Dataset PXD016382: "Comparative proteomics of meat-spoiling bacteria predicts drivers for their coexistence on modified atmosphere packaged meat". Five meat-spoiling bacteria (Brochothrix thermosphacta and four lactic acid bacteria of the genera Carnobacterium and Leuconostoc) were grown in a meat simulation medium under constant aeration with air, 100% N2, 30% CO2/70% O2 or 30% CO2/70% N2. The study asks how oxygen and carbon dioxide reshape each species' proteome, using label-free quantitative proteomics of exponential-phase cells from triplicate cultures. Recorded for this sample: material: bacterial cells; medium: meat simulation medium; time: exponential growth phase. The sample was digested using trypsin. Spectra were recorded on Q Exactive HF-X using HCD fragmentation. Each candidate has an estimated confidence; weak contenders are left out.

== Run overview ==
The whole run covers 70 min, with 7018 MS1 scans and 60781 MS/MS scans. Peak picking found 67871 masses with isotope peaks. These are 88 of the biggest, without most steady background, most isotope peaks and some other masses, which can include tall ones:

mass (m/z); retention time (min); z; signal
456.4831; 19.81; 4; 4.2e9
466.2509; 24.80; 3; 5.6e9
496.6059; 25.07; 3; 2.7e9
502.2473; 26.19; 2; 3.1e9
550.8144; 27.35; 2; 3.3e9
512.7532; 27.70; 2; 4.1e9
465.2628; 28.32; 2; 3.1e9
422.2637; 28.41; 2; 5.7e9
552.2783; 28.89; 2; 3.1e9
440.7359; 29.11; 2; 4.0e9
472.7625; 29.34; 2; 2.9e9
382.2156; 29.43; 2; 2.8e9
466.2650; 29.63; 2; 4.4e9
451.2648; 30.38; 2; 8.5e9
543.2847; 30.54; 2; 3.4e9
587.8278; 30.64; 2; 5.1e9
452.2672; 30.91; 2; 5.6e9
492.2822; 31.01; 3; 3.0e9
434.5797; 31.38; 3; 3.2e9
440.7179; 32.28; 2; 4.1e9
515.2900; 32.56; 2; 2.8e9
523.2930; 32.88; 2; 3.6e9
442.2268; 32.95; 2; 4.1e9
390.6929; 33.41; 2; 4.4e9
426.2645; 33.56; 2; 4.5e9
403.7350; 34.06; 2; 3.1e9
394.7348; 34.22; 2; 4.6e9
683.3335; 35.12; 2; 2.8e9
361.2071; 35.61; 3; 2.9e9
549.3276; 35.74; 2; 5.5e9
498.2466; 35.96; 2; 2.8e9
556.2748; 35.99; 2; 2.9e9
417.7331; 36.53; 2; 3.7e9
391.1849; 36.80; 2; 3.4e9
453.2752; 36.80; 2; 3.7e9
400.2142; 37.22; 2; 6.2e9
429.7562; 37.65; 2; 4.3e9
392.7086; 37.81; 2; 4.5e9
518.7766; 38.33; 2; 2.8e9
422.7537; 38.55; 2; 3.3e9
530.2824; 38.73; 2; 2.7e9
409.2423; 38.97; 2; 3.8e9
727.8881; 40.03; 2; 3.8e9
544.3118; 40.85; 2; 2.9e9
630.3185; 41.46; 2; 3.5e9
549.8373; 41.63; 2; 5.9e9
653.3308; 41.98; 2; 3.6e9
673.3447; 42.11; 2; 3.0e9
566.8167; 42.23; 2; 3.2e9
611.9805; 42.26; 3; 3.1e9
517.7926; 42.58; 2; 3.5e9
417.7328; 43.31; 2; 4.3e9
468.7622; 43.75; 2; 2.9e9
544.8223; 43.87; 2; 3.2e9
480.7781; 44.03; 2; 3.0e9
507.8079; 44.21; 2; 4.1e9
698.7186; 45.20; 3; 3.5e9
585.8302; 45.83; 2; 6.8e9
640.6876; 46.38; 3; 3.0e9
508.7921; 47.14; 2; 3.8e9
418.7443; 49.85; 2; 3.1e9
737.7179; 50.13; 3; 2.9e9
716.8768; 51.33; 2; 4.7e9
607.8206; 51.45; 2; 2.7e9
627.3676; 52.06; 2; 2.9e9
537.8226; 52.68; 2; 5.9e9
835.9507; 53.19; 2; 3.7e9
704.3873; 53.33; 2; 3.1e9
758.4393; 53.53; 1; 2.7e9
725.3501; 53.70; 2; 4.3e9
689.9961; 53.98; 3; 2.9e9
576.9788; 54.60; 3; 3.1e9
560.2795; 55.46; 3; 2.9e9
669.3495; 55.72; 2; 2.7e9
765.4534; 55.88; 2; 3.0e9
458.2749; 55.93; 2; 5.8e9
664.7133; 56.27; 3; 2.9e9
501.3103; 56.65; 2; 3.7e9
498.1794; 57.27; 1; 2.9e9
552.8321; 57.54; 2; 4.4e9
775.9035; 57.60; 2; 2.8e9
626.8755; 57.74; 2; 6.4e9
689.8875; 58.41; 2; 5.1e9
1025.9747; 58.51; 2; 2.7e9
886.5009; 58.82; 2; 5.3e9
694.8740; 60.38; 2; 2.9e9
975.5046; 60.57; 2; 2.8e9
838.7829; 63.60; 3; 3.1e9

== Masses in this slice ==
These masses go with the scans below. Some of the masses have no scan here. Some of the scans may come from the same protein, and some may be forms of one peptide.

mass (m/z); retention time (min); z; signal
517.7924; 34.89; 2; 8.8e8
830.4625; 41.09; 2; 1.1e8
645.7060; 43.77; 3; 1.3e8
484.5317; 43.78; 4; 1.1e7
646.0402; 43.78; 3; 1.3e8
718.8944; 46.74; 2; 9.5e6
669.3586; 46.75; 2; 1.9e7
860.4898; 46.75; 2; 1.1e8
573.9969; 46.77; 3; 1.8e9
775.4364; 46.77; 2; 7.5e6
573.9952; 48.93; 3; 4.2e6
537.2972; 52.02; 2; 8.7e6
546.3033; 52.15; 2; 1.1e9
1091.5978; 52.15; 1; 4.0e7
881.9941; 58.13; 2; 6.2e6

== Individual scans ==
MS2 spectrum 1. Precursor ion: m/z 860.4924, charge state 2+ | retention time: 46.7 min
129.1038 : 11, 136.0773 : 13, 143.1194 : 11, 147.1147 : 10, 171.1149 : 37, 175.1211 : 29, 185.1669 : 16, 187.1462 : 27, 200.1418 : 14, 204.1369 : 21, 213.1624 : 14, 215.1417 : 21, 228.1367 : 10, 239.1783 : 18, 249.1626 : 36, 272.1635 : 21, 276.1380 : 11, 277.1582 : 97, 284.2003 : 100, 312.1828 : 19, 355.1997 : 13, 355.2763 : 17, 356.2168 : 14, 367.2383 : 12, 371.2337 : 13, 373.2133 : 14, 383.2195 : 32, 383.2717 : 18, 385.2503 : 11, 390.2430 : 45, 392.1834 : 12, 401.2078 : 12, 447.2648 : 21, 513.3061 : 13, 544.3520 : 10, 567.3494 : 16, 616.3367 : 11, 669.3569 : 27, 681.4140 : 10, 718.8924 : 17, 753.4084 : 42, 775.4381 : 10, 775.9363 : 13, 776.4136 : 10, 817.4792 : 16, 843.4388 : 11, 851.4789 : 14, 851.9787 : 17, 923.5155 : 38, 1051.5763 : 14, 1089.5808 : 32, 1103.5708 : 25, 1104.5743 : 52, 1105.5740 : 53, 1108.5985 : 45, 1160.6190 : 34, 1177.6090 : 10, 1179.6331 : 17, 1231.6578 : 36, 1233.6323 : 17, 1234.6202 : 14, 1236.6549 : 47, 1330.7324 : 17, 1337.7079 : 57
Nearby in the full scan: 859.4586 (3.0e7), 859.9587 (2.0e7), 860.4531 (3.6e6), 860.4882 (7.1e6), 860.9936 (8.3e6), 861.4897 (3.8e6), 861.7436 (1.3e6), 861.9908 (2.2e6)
Ions assigned: 143.12: a2 | 171.11: b2 | 175.12: y1 | 228.14: internal GIG | 284.20: b3 | 312.18: y2 | 355.28: a4 | 371.23: internal LVTG | 383.22: y3 | 383.27: b4 | 385.25: internal ALVT | 669.36: y14²⁺ | 718.89: y15²⁺ | 753.41: y7 | 775.44: y16²⁺ | 775.94: y16²⁺ isotope | 851.48: precursor-H2O²⁺ | 851.98: precursor-NH3²⁺ | 923.52: y9 | 1051.58: y10 | 1108.60: y11 | 1179.63: y12 | 1236.65: y13 | 1337.71: y14
Leading candidate: VALVTGAGQGIGEAIAHR (confidence 0.99)

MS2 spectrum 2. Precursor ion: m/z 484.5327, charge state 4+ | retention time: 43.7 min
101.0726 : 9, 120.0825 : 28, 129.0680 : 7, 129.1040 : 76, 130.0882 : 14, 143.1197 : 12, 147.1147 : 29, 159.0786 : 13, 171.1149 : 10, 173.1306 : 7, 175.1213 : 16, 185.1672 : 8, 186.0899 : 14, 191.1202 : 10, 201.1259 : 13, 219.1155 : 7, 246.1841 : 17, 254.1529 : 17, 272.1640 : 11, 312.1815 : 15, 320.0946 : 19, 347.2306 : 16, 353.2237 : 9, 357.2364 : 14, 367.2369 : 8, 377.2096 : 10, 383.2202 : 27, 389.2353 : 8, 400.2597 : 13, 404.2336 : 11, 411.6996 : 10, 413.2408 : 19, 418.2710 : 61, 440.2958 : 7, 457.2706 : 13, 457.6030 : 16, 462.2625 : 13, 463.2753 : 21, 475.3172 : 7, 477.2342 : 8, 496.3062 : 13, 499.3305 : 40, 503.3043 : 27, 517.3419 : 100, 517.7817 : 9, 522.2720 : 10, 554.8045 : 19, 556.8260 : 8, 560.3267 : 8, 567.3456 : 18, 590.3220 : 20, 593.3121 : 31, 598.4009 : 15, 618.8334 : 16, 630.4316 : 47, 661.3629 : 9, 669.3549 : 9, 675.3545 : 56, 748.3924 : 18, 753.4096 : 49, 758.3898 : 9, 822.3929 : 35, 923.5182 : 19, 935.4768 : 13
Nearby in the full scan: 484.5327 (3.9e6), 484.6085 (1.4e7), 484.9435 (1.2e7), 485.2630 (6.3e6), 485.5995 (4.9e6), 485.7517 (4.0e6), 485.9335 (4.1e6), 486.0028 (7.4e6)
Relative to scan 1, the neutral mass is about 215.13 Da heavier. The peaks in common include that scan's y1, y2, y3, y7, y9 and y14²⁺. Shifted by that mass: that scan's b3 to 499.33 (b5 here), b4 to 598.40 (b6 here).
Ions assigned: 101.07: imm. Q | 175.12: y1 | 186.09: internal GAG | 312.18: y2 | 377.21: y7²⁺ | 383.22: y3 | 462.26: y9²⁺ | 496.31: y4 | 499.33: b5 | 517.78: y10-NH3²⁺ | 554.80: y11²⁺ | 567.35: y5 | 590.32: y12²⁺ | 598.40: b6 | 618.83: y13²⁺ | 669.35: y14²⁺ | 753.41: y7 | 923.52: y9
Leading candidate: SKVALVTGAGQGIGEAIAHR (confidence 0.99)
Likely co-fragmented peptide: KFAGVGDM(ox)IVATVK, charge 3, m/z 484.61; its peaks: 147.11: y1 | 246.18: y2 | 347.23: y3 | 404.23: b4 | 418.27: y4 | 503.30: b5 | 517.34: y5 | 560.33: b6 | 630.43: y6 | 675.35: b7 | 822.39: b8 | 935.48: b9

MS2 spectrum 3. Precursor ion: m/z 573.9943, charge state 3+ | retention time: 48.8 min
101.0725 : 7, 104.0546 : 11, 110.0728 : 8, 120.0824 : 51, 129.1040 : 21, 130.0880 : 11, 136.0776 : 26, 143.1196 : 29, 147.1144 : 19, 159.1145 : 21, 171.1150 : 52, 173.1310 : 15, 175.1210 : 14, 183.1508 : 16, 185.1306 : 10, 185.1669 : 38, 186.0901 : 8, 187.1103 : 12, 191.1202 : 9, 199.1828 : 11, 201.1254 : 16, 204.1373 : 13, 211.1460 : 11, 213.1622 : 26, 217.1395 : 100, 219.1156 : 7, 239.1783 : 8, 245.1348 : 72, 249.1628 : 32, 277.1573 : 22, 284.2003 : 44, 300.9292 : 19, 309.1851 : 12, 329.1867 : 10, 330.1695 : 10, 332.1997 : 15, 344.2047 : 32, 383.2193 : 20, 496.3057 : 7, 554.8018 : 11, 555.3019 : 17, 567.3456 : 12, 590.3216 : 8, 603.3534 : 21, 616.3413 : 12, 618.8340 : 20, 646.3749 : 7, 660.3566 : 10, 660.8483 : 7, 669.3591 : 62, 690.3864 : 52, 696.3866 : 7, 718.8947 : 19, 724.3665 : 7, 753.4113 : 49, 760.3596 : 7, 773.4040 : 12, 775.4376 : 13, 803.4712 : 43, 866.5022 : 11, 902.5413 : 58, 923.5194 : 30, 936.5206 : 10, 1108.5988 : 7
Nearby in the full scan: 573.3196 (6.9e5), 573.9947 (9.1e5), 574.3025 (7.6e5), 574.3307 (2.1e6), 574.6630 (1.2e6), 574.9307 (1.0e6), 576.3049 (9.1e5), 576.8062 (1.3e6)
Same neutral mass as scan 1, in a different charge state, but 2 min later. Recurring here: that scan's y1, y3, y7, y9, y11, y14²⁺, y15²⁺ and y16²⁺.
Ions assigned: 101.07: imm. Q | 110.07: imm. H | 143.12: a2 | 171.12: b2 | 175.12: y1 | 186.09: internal GAG | 284.20: b3 | 329.19: internal VTGA | 383.22: y3 | 496.31: y4 | 554.80: y11²⁺ | 567.35: y5 | 590.32: y12²⁺ | 618.83: y13²⁺ | 660.36: y14-H2O²⁺ | 660.85: y14-NH3²⁺ | 669.36: y14²⁺ | 696.39: y6 | 718.89: y15²⁺ | 753.41: y7 | 775.44: y16²⁺ | 866.50: y8 | 923.52: y9 | 1108.60: y11
Leading candidate: VALVTGAGQGIGEAIAHR (confidence 0.99)
Likely co-fragmented peptide: MIVLSGTIGAGK, charge 2, m/z 573.84; its peaks: 147.11: y1 | 204.14: y2 | 245.13: b2 | 332.20: y4 | 344.20: b3 | 603.35: y7 | 690.39: y8 | 803.47: y9 | 902.54: y10

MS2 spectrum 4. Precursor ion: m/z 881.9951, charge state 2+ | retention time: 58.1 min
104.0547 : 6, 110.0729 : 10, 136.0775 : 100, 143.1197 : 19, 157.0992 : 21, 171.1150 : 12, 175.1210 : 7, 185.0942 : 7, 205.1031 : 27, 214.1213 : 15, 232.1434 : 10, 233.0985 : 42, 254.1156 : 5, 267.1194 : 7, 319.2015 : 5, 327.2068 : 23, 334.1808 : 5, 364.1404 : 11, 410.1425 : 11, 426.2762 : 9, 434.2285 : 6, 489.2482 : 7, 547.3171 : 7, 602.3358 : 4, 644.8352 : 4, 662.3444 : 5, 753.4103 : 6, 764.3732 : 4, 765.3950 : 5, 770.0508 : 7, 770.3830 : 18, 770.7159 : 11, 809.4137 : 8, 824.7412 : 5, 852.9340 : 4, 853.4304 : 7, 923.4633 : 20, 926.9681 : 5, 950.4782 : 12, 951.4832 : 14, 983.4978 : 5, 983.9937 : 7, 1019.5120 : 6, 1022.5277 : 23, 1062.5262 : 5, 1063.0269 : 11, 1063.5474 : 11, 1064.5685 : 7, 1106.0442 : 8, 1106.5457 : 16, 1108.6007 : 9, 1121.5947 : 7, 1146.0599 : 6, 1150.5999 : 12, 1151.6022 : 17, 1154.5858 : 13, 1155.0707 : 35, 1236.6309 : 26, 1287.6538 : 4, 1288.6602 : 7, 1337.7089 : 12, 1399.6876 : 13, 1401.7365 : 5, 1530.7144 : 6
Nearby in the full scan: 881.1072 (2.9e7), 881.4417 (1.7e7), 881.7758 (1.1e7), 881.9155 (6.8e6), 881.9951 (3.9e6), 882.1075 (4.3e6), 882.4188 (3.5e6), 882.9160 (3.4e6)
Ions assigned: 110.07: imm. H | 175.12: y1 | 214.12: b2 | 327.21: b3 | 426.28: b4 | 753.41: y7 | 1108.60: y11 | 1337.71: y14
Leading candidate: (carb)-VALVTGAGQGIGEAIAHR (confidence 0.40); alternatively other (confidence 0.60)

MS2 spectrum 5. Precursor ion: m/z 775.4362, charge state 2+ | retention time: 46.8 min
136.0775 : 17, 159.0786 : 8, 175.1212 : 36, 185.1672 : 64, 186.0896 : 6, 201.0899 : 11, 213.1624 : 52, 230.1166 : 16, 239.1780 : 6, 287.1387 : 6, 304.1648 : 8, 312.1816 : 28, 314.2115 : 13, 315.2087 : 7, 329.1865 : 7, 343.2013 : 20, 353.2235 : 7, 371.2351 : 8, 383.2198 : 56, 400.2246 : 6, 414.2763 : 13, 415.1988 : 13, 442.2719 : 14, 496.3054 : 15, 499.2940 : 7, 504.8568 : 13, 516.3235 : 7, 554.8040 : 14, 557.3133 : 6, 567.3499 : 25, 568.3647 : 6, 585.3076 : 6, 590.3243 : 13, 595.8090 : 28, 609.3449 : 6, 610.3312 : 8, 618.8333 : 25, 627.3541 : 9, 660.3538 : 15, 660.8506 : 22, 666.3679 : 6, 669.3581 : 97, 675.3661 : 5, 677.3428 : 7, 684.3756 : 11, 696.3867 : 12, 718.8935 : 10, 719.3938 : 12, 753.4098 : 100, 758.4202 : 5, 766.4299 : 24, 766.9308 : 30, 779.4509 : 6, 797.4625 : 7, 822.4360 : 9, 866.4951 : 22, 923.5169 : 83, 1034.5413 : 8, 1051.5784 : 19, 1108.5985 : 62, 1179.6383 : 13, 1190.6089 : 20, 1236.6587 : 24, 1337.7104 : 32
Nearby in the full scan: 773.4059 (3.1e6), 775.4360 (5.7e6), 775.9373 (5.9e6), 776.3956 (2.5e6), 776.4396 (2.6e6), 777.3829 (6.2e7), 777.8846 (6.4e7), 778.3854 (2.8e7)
Compared with scan 3, this peptide measures about 170.10 Da lighter. Shared peaks include that scan's y8, y9, y11, y11²⁺, y12²⁺, y13²⁺, y14²⁺ and y15²⁺.
Ions assigned: 159.08: internal TG | 175.12: y1 | 185.17: a2 | 186.09: internal GQ | 201.09: internal EA | 213.16: b2 | 230.12: internal TGA | 287.14: internal TGAG | 312.18: y2 | 314.21: b3 | 329.19: internal VTGA | 353.22: b4-H2O | 371.24: b4 | 383.22: y3 | 414.28: a5 | 442.27: b5 | 496.31: y4 | 499.29: b6 | 554.80: y11²⁺ | 590.32: y12²⁺ | 609.34: b7-H2O | 610.33: b7-NH3 | 618.83: y13²⁺ | 627.35: b7 | 660.35: y14-H2O²⁺ | 660.85: y14-NH3²⁺ | 666.37: b8-H2O | 669.36: y14²⁺ | 684.38: b8 | 696.39: y6 | 718.89: y15²⁺ | 719.39: y15²⁺ isotope | 753.41: y7 | 766.43: precursor-H2O²⁺ | 766.93: precursor-H2O²⁺ isotope | 779.45: b9-H2O | 797.46: b9 | 866.50: y8 | 923.52: y9 | 1034.54: y10-NH3 | 1051.58: y10 | 1108.60: y11 | 1179.64: y12 | 1236.66: y13 | 1337.71: y14
Leading candidate: LVTGAGQGIGEAIAHR (confidence 0.99)

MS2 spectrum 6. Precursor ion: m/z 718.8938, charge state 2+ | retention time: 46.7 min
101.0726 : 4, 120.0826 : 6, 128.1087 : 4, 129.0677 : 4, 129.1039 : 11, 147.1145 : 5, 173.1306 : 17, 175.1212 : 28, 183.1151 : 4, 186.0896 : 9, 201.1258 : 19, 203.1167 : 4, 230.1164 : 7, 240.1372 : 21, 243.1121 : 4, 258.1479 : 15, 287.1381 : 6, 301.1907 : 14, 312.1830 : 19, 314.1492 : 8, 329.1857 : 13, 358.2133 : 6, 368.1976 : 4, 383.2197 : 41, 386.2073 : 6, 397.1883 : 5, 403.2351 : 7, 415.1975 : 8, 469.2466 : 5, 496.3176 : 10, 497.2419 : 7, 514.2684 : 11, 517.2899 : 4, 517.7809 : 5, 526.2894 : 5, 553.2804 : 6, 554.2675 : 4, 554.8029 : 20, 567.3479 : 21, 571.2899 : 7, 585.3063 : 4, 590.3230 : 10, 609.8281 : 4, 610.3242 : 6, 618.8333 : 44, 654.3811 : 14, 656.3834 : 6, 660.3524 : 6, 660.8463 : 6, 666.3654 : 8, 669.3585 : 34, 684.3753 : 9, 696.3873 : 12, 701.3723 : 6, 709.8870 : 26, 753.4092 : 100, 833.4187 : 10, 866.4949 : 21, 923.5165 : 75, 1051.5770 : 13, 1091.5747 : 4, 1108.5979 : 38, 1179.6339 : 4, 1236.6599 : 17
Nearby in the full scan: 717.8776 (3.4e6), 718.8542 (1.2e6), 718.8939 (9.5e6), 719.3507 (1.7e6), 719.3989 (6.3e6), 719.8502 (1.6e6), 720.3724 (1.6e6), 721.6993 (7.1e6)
Against scan 5, this peptide measures about 113.08 Da lighter. The two peak together, so the shorter may have broken off the longer in the ion source. The peaks in common include that scan's y10, y11, y11²⁺, y12, y12²⁺, y13, y13²⁺ and y14²⁺. Moved by the same mass: that scan's b3 to 201.13 (b2 here), b4 to 258.15 (b3 here), b5 to 329.19 (b4 here), b6 to 386.21 (b5 here), b7 to 514.27 (b6 here).
Ions assigned: 101.07: imm. Q | 129.07: internal GA | 173.13: a2 | 175.12: y1 | 183.12: b2-H2O | 186.09: internal GQ | 201.13: b2 | 230.12: internal TGA | 240.14: b3-H2O | 243.11: internal GQG | 258.15: b3 | 287.14: internal TGAG | 301.19: a4 | 312.18: y2 | 314.15: internal GAGQ | 329.19: b4 | 358.21: a5 | 368.20: b5-H2O | 383.22: y3 | 386.21: b5 | 497.24: b6-NH3 | 514.27: b6 | 517.29: y10-H2O²⁺ | 517.78: y10-NH3²⁺ | 526.29: y10²⁺ | 553.28: b7-H2O | 554.27: b7-NH3 | 554.80: y11²⁺ | 567.35: y5 | 571.29: b7 | 590.32: y12²⁺ | 609.83: y13-H2O²⁺ | 610.32: y13-NH3²⁺ | 618.83: y13²⁺ | 656.38: a8 | 660.35: y14-H2O²⁺ | 660.85: y14-NH3²⁺ | 666.37: b8-H2O | 669.36: y14²⁺ | 684.38: b8 | 696.39: y6 | 709.89: precursor-H2O²⁺ | 753.41: y7 | 866.49: y8 | 923.52: y9 | 1051.58: y10 | 1091.57: y11-NH3 | 1108.60: y11 | 1179.63: y12 | 1236.66: y13
Leading candidate: VTGAGQGIGEAIAHR (confidence 0.99)

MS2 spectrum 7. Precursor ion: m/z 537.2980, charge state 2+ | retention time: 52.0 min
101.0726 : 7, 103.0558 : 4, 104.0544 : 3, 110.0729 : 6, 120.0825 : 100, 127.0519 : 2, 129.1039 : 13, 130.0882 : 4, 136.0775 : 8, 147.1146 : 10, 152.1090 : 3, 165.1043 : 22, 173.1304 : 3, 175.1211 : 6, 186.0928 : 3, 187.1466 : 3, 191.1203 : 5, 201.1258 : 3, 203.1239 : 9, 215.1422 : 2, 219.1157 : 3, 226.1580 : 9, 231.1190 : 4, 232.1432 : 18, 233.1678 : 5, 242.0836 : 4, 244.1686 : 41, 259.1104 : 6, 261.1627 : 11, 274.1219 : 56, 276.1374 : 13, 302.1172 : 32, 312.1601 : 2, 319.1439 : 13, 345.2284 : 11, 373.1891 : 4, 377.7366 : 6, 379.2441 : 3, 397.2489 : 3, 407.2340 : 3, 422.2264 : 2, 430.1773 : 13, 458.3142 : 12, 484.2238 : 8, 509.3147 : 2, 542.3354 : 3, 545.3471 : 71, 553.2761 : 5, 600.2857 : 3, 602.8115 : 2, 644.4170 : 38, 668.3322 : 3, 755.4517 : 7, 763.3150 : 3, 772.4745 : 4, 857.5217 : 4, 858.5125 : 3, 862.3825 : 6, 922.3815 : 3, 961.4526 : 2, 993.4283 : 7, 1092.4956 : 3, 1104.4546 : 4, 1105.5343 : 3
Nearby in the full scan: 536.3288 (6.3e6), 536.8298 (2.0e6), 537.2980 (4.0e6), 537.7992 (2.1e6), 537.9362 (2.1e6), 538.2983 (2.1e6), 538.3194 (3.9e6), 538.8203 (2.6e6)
Ions assigned: 101.07: imm. Q | 120.08: imm. F | 127.05: a2 | 173.13: internal SL-CO | 175.12: y1 | 201.13: internal SL | 232.14: y2 | 274.12: a3 | 276.14: internal FQ | 302.12: b3 | 345.23: y3 | 377.74: y7-H2O²⁺ | 430.18: b4 | 458.31: y4 | 545.35: y5 | 644.42: y6 | 755.45: y7-NH3 | 772.47: y7
Leading candidate: D(-h2o)GFQVSLIGR (confidence 0.85); alternatively other (confidence 0.15)

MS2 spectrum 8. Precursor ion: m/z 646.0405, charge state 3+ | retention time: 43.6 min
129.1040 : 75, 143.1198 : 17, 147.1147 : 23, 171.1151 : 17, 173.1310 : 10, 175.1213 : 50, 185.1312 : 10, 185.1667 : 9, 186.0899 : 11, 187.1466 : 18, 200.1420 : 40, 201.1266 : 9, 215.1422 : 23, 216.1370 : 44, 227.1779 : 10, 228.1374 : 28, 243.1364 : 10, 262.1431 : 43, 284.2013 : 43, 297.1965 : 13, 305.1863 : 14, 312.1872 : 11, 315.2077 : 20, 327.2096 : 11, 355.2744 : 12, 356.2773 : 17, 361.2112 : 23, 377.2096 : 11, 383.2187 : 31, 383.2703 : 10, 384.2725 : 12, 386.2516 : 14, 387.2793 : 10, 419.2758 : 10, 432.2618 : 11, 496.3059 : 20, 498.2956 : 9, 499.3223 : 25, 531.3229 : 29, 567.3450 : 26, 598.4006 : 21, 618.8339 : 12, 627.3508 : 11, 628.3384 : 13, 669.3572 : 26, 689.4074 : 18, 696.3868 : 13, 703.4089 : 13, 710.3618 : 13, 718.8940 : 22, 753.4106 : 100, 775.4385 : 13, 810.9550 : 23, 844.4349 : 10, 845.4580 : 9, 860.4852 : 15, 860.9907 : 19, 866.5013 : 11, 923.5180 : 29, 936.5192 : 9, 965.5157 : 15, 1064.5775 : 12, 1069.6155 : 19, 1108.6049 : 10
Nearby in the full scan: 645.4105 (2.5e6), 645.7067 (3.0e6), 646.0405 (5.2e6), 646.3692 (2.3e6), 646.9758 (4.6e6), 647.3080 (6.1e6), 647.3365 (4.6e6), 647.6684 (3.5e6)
Ions assigned: 143.12: internal VA-CO | 171.12: internal VA | 173.13: internal VT-CO | 175.12: y1 | 185.13: internal AL | 186.09: internal GQ | 201.13: internal VT | 216.14: b2 | 228.14: internal GIG | 284.20: internal VAL | 297.20: b3-H2O | 315.21: b3 | 377.21: y7²⁺ | 383.22: y3 | 383.27: internal VALV | 496.31: y4 | 567.35: y5 | 598.40: b6 | 618.83: y13²⁺ | 669.36: y14²⁺ | 696.39: y6 | 718.89: y15²⁺ | 753.41: y7 | 775.44: y16²⁺ | 810.96: y17²⁺ | 860.49: y18²⁺ | 860.99: y18²⁺ isotope | 866.50: y8 | 923.52: y9 | 1069.62: b12 | 1108.60: y11
Leading candidate: SKVALVTGAGQGIGEAIAHR with an M+1 precursor (confidence 0.99)

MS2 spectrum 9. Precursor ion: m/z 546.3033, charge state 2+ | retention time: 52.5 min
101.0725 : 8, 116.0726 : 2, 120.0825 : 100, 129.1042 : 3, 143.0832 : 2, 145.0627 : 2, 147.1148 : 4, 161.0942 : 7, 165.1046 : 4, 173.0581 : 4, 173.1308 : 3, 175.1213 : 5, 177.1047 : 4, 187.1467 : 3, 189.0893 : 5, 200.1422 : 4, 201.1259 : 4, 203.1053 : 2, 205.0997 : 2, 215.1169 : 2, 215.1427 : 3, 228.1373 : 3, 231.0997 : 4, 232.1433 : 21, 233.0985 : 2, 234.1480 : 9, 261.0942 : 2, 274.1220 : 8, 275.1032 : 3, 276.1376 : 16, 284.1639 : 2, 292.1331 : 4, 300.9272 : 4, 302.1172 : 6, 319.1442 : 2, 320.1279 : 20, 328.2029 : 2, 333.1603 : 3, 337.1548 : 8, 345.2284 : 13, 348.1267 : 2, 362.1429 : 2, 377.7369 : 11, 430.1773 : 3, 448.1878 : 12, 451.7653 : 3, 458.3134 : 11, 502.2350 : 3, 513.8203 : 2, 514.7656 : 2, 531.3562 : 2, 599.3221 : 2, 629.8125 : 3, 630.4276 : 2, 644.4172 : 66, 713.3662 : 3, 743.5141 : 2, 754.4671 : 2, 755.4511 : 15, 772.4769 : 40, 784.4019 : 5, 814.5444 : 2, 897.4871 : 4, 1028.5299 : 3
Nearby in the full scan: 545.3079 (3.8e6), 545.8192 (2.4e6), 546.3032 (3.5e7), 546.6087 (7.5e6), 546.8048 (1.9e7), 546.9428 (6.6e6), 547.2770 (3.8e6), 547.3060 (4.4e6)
Compared with scan 7, this peptide measures about 18.01 Da heavier. Recurring here: scan 7's y1, y2, y3, y4, y6 and y7. Shifted by that mass: that scan's b3 to 320.13, b4 to 448.19.
Ions assigned: 101.07: imm. Q | 120.08: imm. F | 145.06: a2 | 173.06: b2 | 173.13: internal SL-CO | 175.12: y1 | 177.10: internal GF-CO | 200.14: internal QV-CO | 201.13: internal SL | 205.10: internal GF | 215.12: y2-NH3 | 228.14: internal QV | 232.14: y2 | 276.14: internal FQ | 292.13: a3 | 302.12: b3-H2O | 320.13: b3 | 328.20: y3-NH3 | 333.16: internal GFQ | 345.23: y3 | 377.74: y7-H2O²⁺ | 430.18: b4-H2O | 448.19: b4 | 451.77: y8-NH3²⁺ | 458.31: y4 | 644.42: y6 | 754.47: y7-H2O | 755.45: y7-NH3 | 772.48: y7
Leading candidate: DGFQVSLIGR (confidence 0.99)

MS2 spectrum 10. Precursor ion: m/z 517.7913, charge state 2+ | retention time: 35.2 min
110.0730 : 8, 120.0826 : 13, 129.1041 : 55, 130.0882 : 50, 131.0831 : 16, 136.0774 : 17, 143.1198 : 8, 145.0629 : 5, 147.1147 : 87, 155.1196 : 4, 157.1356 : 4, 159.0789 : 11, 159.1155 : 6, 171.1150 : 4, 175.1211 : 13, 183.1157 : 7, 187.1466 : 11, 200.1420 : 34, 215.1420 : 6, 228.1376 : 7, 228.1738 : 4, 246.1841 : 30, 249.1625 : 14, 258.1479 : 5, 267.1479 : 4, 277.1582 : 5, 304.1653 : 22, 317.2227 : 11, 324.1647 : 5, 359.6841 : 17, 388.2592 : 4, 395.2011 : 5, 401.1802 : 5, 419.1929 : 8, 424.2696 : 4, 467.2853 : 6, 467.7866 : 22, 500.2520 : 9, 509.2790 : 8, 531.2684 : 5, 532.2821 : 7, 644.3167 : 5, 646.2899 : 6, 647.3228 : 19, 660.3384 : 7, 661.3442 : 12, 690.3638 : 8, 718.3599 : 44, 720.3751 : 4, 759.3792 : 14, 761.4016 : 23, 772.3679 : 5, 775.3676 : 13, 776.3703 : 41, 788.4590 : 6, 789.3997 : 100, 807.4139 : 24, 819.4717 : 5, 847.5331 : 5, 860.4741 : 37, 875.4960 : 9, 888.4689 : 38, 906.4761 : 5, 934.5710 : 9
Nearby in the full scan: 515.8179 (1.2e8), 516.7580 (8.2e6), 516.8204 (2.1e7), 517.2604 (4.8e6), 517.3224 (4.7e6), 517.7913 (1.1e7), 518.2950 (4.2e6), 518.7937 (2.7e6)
Ions assigned: 120.08: imm. F | 129.10: y1-H2O | 130.09: y1-NH3 | 143.12: internal AV-CO | 147.11: y1 | 171.12: internal AV | 228.17: y2-H2O | 246.18: y2 | 317.22: y3 | 324.16: b5²⁺ | 359.68: b6²⁺ | 388.26: y4 | 395.20: b7²⁺ | 401.18: b3 | 500.25: b4 | 509.28: precursor-NH3²⁺ | 647.32: b5 | 690.36: a6 | 718.36: b6 | 761.40: a7 | 772.37: b7-NH3 | 789.40: b7 | 860.47: a8 | 888.47: b8
Leading candidate: RDEVFAAVK (confidence 0.99)

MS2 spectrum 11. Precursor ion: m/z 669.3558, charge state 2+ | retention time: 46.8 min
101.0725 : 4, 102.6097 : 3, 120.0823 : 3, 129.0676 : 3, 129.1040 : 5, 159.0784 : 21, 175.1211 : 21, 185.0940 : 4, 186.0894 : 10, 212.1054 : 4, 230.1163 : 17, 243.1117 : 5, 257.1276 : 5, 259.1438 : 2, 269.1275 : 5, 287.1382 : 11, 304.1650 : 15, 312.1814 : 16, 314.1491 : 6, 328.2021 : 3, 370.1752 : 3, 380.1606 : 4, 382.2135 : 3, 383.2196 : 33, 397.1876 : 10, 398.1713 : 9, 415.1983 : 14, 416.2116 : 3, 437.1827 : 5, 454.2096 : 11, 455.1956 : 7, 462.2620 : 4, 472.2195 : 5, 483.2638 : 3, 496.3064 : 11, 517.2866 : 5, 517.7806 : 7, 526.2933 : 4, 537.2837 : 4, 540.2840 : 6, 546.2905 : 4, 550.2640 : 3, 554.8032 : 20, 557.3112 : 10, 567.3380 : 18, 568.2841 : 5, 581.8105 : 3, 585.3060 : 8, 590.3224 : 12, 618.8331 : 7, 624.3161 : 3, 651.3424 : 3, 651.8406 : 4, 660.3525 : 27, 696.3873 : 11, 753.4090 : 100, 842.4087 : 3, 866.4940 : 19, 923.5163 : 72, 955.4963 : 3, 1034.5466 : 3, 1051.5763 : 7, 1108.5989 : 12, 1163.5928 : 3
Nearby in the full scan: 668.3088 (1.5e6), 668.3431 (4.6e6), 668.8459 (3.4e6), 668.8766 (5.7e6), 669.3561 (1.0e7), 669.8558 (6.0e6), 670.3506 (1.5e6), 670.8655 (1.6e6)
Against scan 6, this peptide measures about 99.08 Da lighter. The two peak together, so the shorter may have broken off the longer in the ion source. The peaks in common include that scan's y8, y9, y10, y10²⁺, y11, y11²⁺, y12²⁺ and y13²⁺. Shifted by that mass: that scan's b4 to 230.12 (b3 here), b5 to 287.14 (b4 here), b6 to 415.20 (b5 here), b7 to 472.22 (b6 here), b8 to 585.31 (b7 here).
Ions assigned: 101.07: imm. Q | 129.07: internal GA | 159.08: b2 | 175.12: y1 | 186.09: internal GQ | 212.11: b3-H2O | 230.12: b3 | 243.11: internal GQG | 257.13: internal AGQ | 259.14: a4 | 269.13: b4-H2O | 287.14: b4 | 312.18: y2 | 314.15: internal GAGQ | 383.22: y3 | 397.19: b5-H2O | 398.17: b5-NH3 | 415.20: b5 | 454.21: b6-H2O | 455.20: b6-NH3 | 462.26: y9²⁺ | 472.22: b6 | 496.31: y4 | 517.29: y10-H2O²⁺ | 517.78: y10-NH3²⁺ | 526.29: y10²⁺ | 546.29: y11-NH3²⁺ | 554.80: y11²⁺ | 557.31: a7 | 567.34: y5 | 568.28: b7-NH3 | 581.81: y12-NH3²⁺ | 585.31: b7 | 590.32: y12²⁺ | 618.83: y13²⁺ | 624.32: b8-H2O | 660.35: precursor-H2O²⁺ | 696.39: y6 | 753.41: y7 | 842.41: b10 | 866.49: y8 | 923.52: y9 | 955.50: b11 | 1034.55: y10-NH3 | 1051.58: y10 | 1108.60: y11 | 1163.59: b13
Leading candidate: TGAGQGIGEAIAHR (confidence 0.99)

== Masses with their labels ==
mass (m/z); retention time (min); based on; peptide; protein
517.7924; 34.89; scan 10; RDEVFAAVK; diacetyl reductase [(S)-acetoin forming] (A0ABS7V0Y1)
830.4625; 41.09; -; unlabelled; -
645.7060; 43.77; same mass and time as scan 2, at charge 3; SKVALVTGAGQGIGEAIAHR; diacetyl reductase [(S)-acetoin forming] (A0ABS7V0Y1)
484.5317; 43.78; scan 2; SKVALVTGAGQGIGEAIAHR; diacetyl reductase [(S)-acetoin forming] (A0ABS7V0Y1)
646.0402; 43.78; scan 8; SKVALVTGAGQGIGEAIAHR with an M+1 precursor; diacetyl reductase [(S)-acetoin forming] (A0ABS7V0Y1)
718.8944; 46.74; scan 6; VTGAGQGIGEAIAHR; diacetyl reductase [(S)-acetoin forming] (A0ABS7V0Y1)
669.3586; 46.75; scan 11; TGAGQGIGEAIAHR; diacetyl reductase [(S)-acetoin forming] (A0ABS7V0Y1)
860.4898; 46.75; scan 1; VALVTGAGQGIGEAIAHR; diacetyl reductase [(S)-acetoin forming] (A0ABS7V0Y1)
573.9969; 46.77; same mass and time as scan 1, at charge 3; VALVTGAGQGIGEAIAHR; diacetyl reductase [(S)-acetoin forming] (A0ABS7V0Y1)
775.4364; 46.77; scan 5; LVTGAGQGIGEAIAHR; diacetyl reductase [(S)-acetoin forming] (A0ABS7V0Y1)
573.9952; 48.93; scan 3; VALVTGAGQGIGEAIAHR; diacetyl reductase [(S)-acetoin forming] (A0ABS7V0Y1)
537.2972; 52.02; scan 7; D(-h2o)GFQVSLIGR; diacetyl reductase [(S)-acetoin forming] (A0ABS7V0Y1)
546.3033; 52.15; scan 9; DGFQVSLIGR; diacetyl reductase [(S)-acetoin forming] (A0ABS7V0Y1)
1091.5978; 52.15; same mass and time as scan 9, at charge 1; DGFQVSLIGR; diacetyl reductase [(S)-acetoin forming] (A0ABS7V0Y1)
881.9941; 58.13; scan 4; (carb)-VALVTGAGQGIGEAIAHR (only a guess); diacetyl reductase [(S)-acetoin forming] (A0ABS7V0Y1), if the peptide is right

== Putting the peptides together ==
- Scans 1, 2, 3, 5, 6, 7, 8, 9, 10 and 11: 7 peptides of diacetyl reductase [(S)-acetoin forming] (KIJ07_01135, A0ABS7V0Y1). These scans cover residues 2-21, 25-34 and 63-71 of its 256 residues. Scan 4 may belong here too.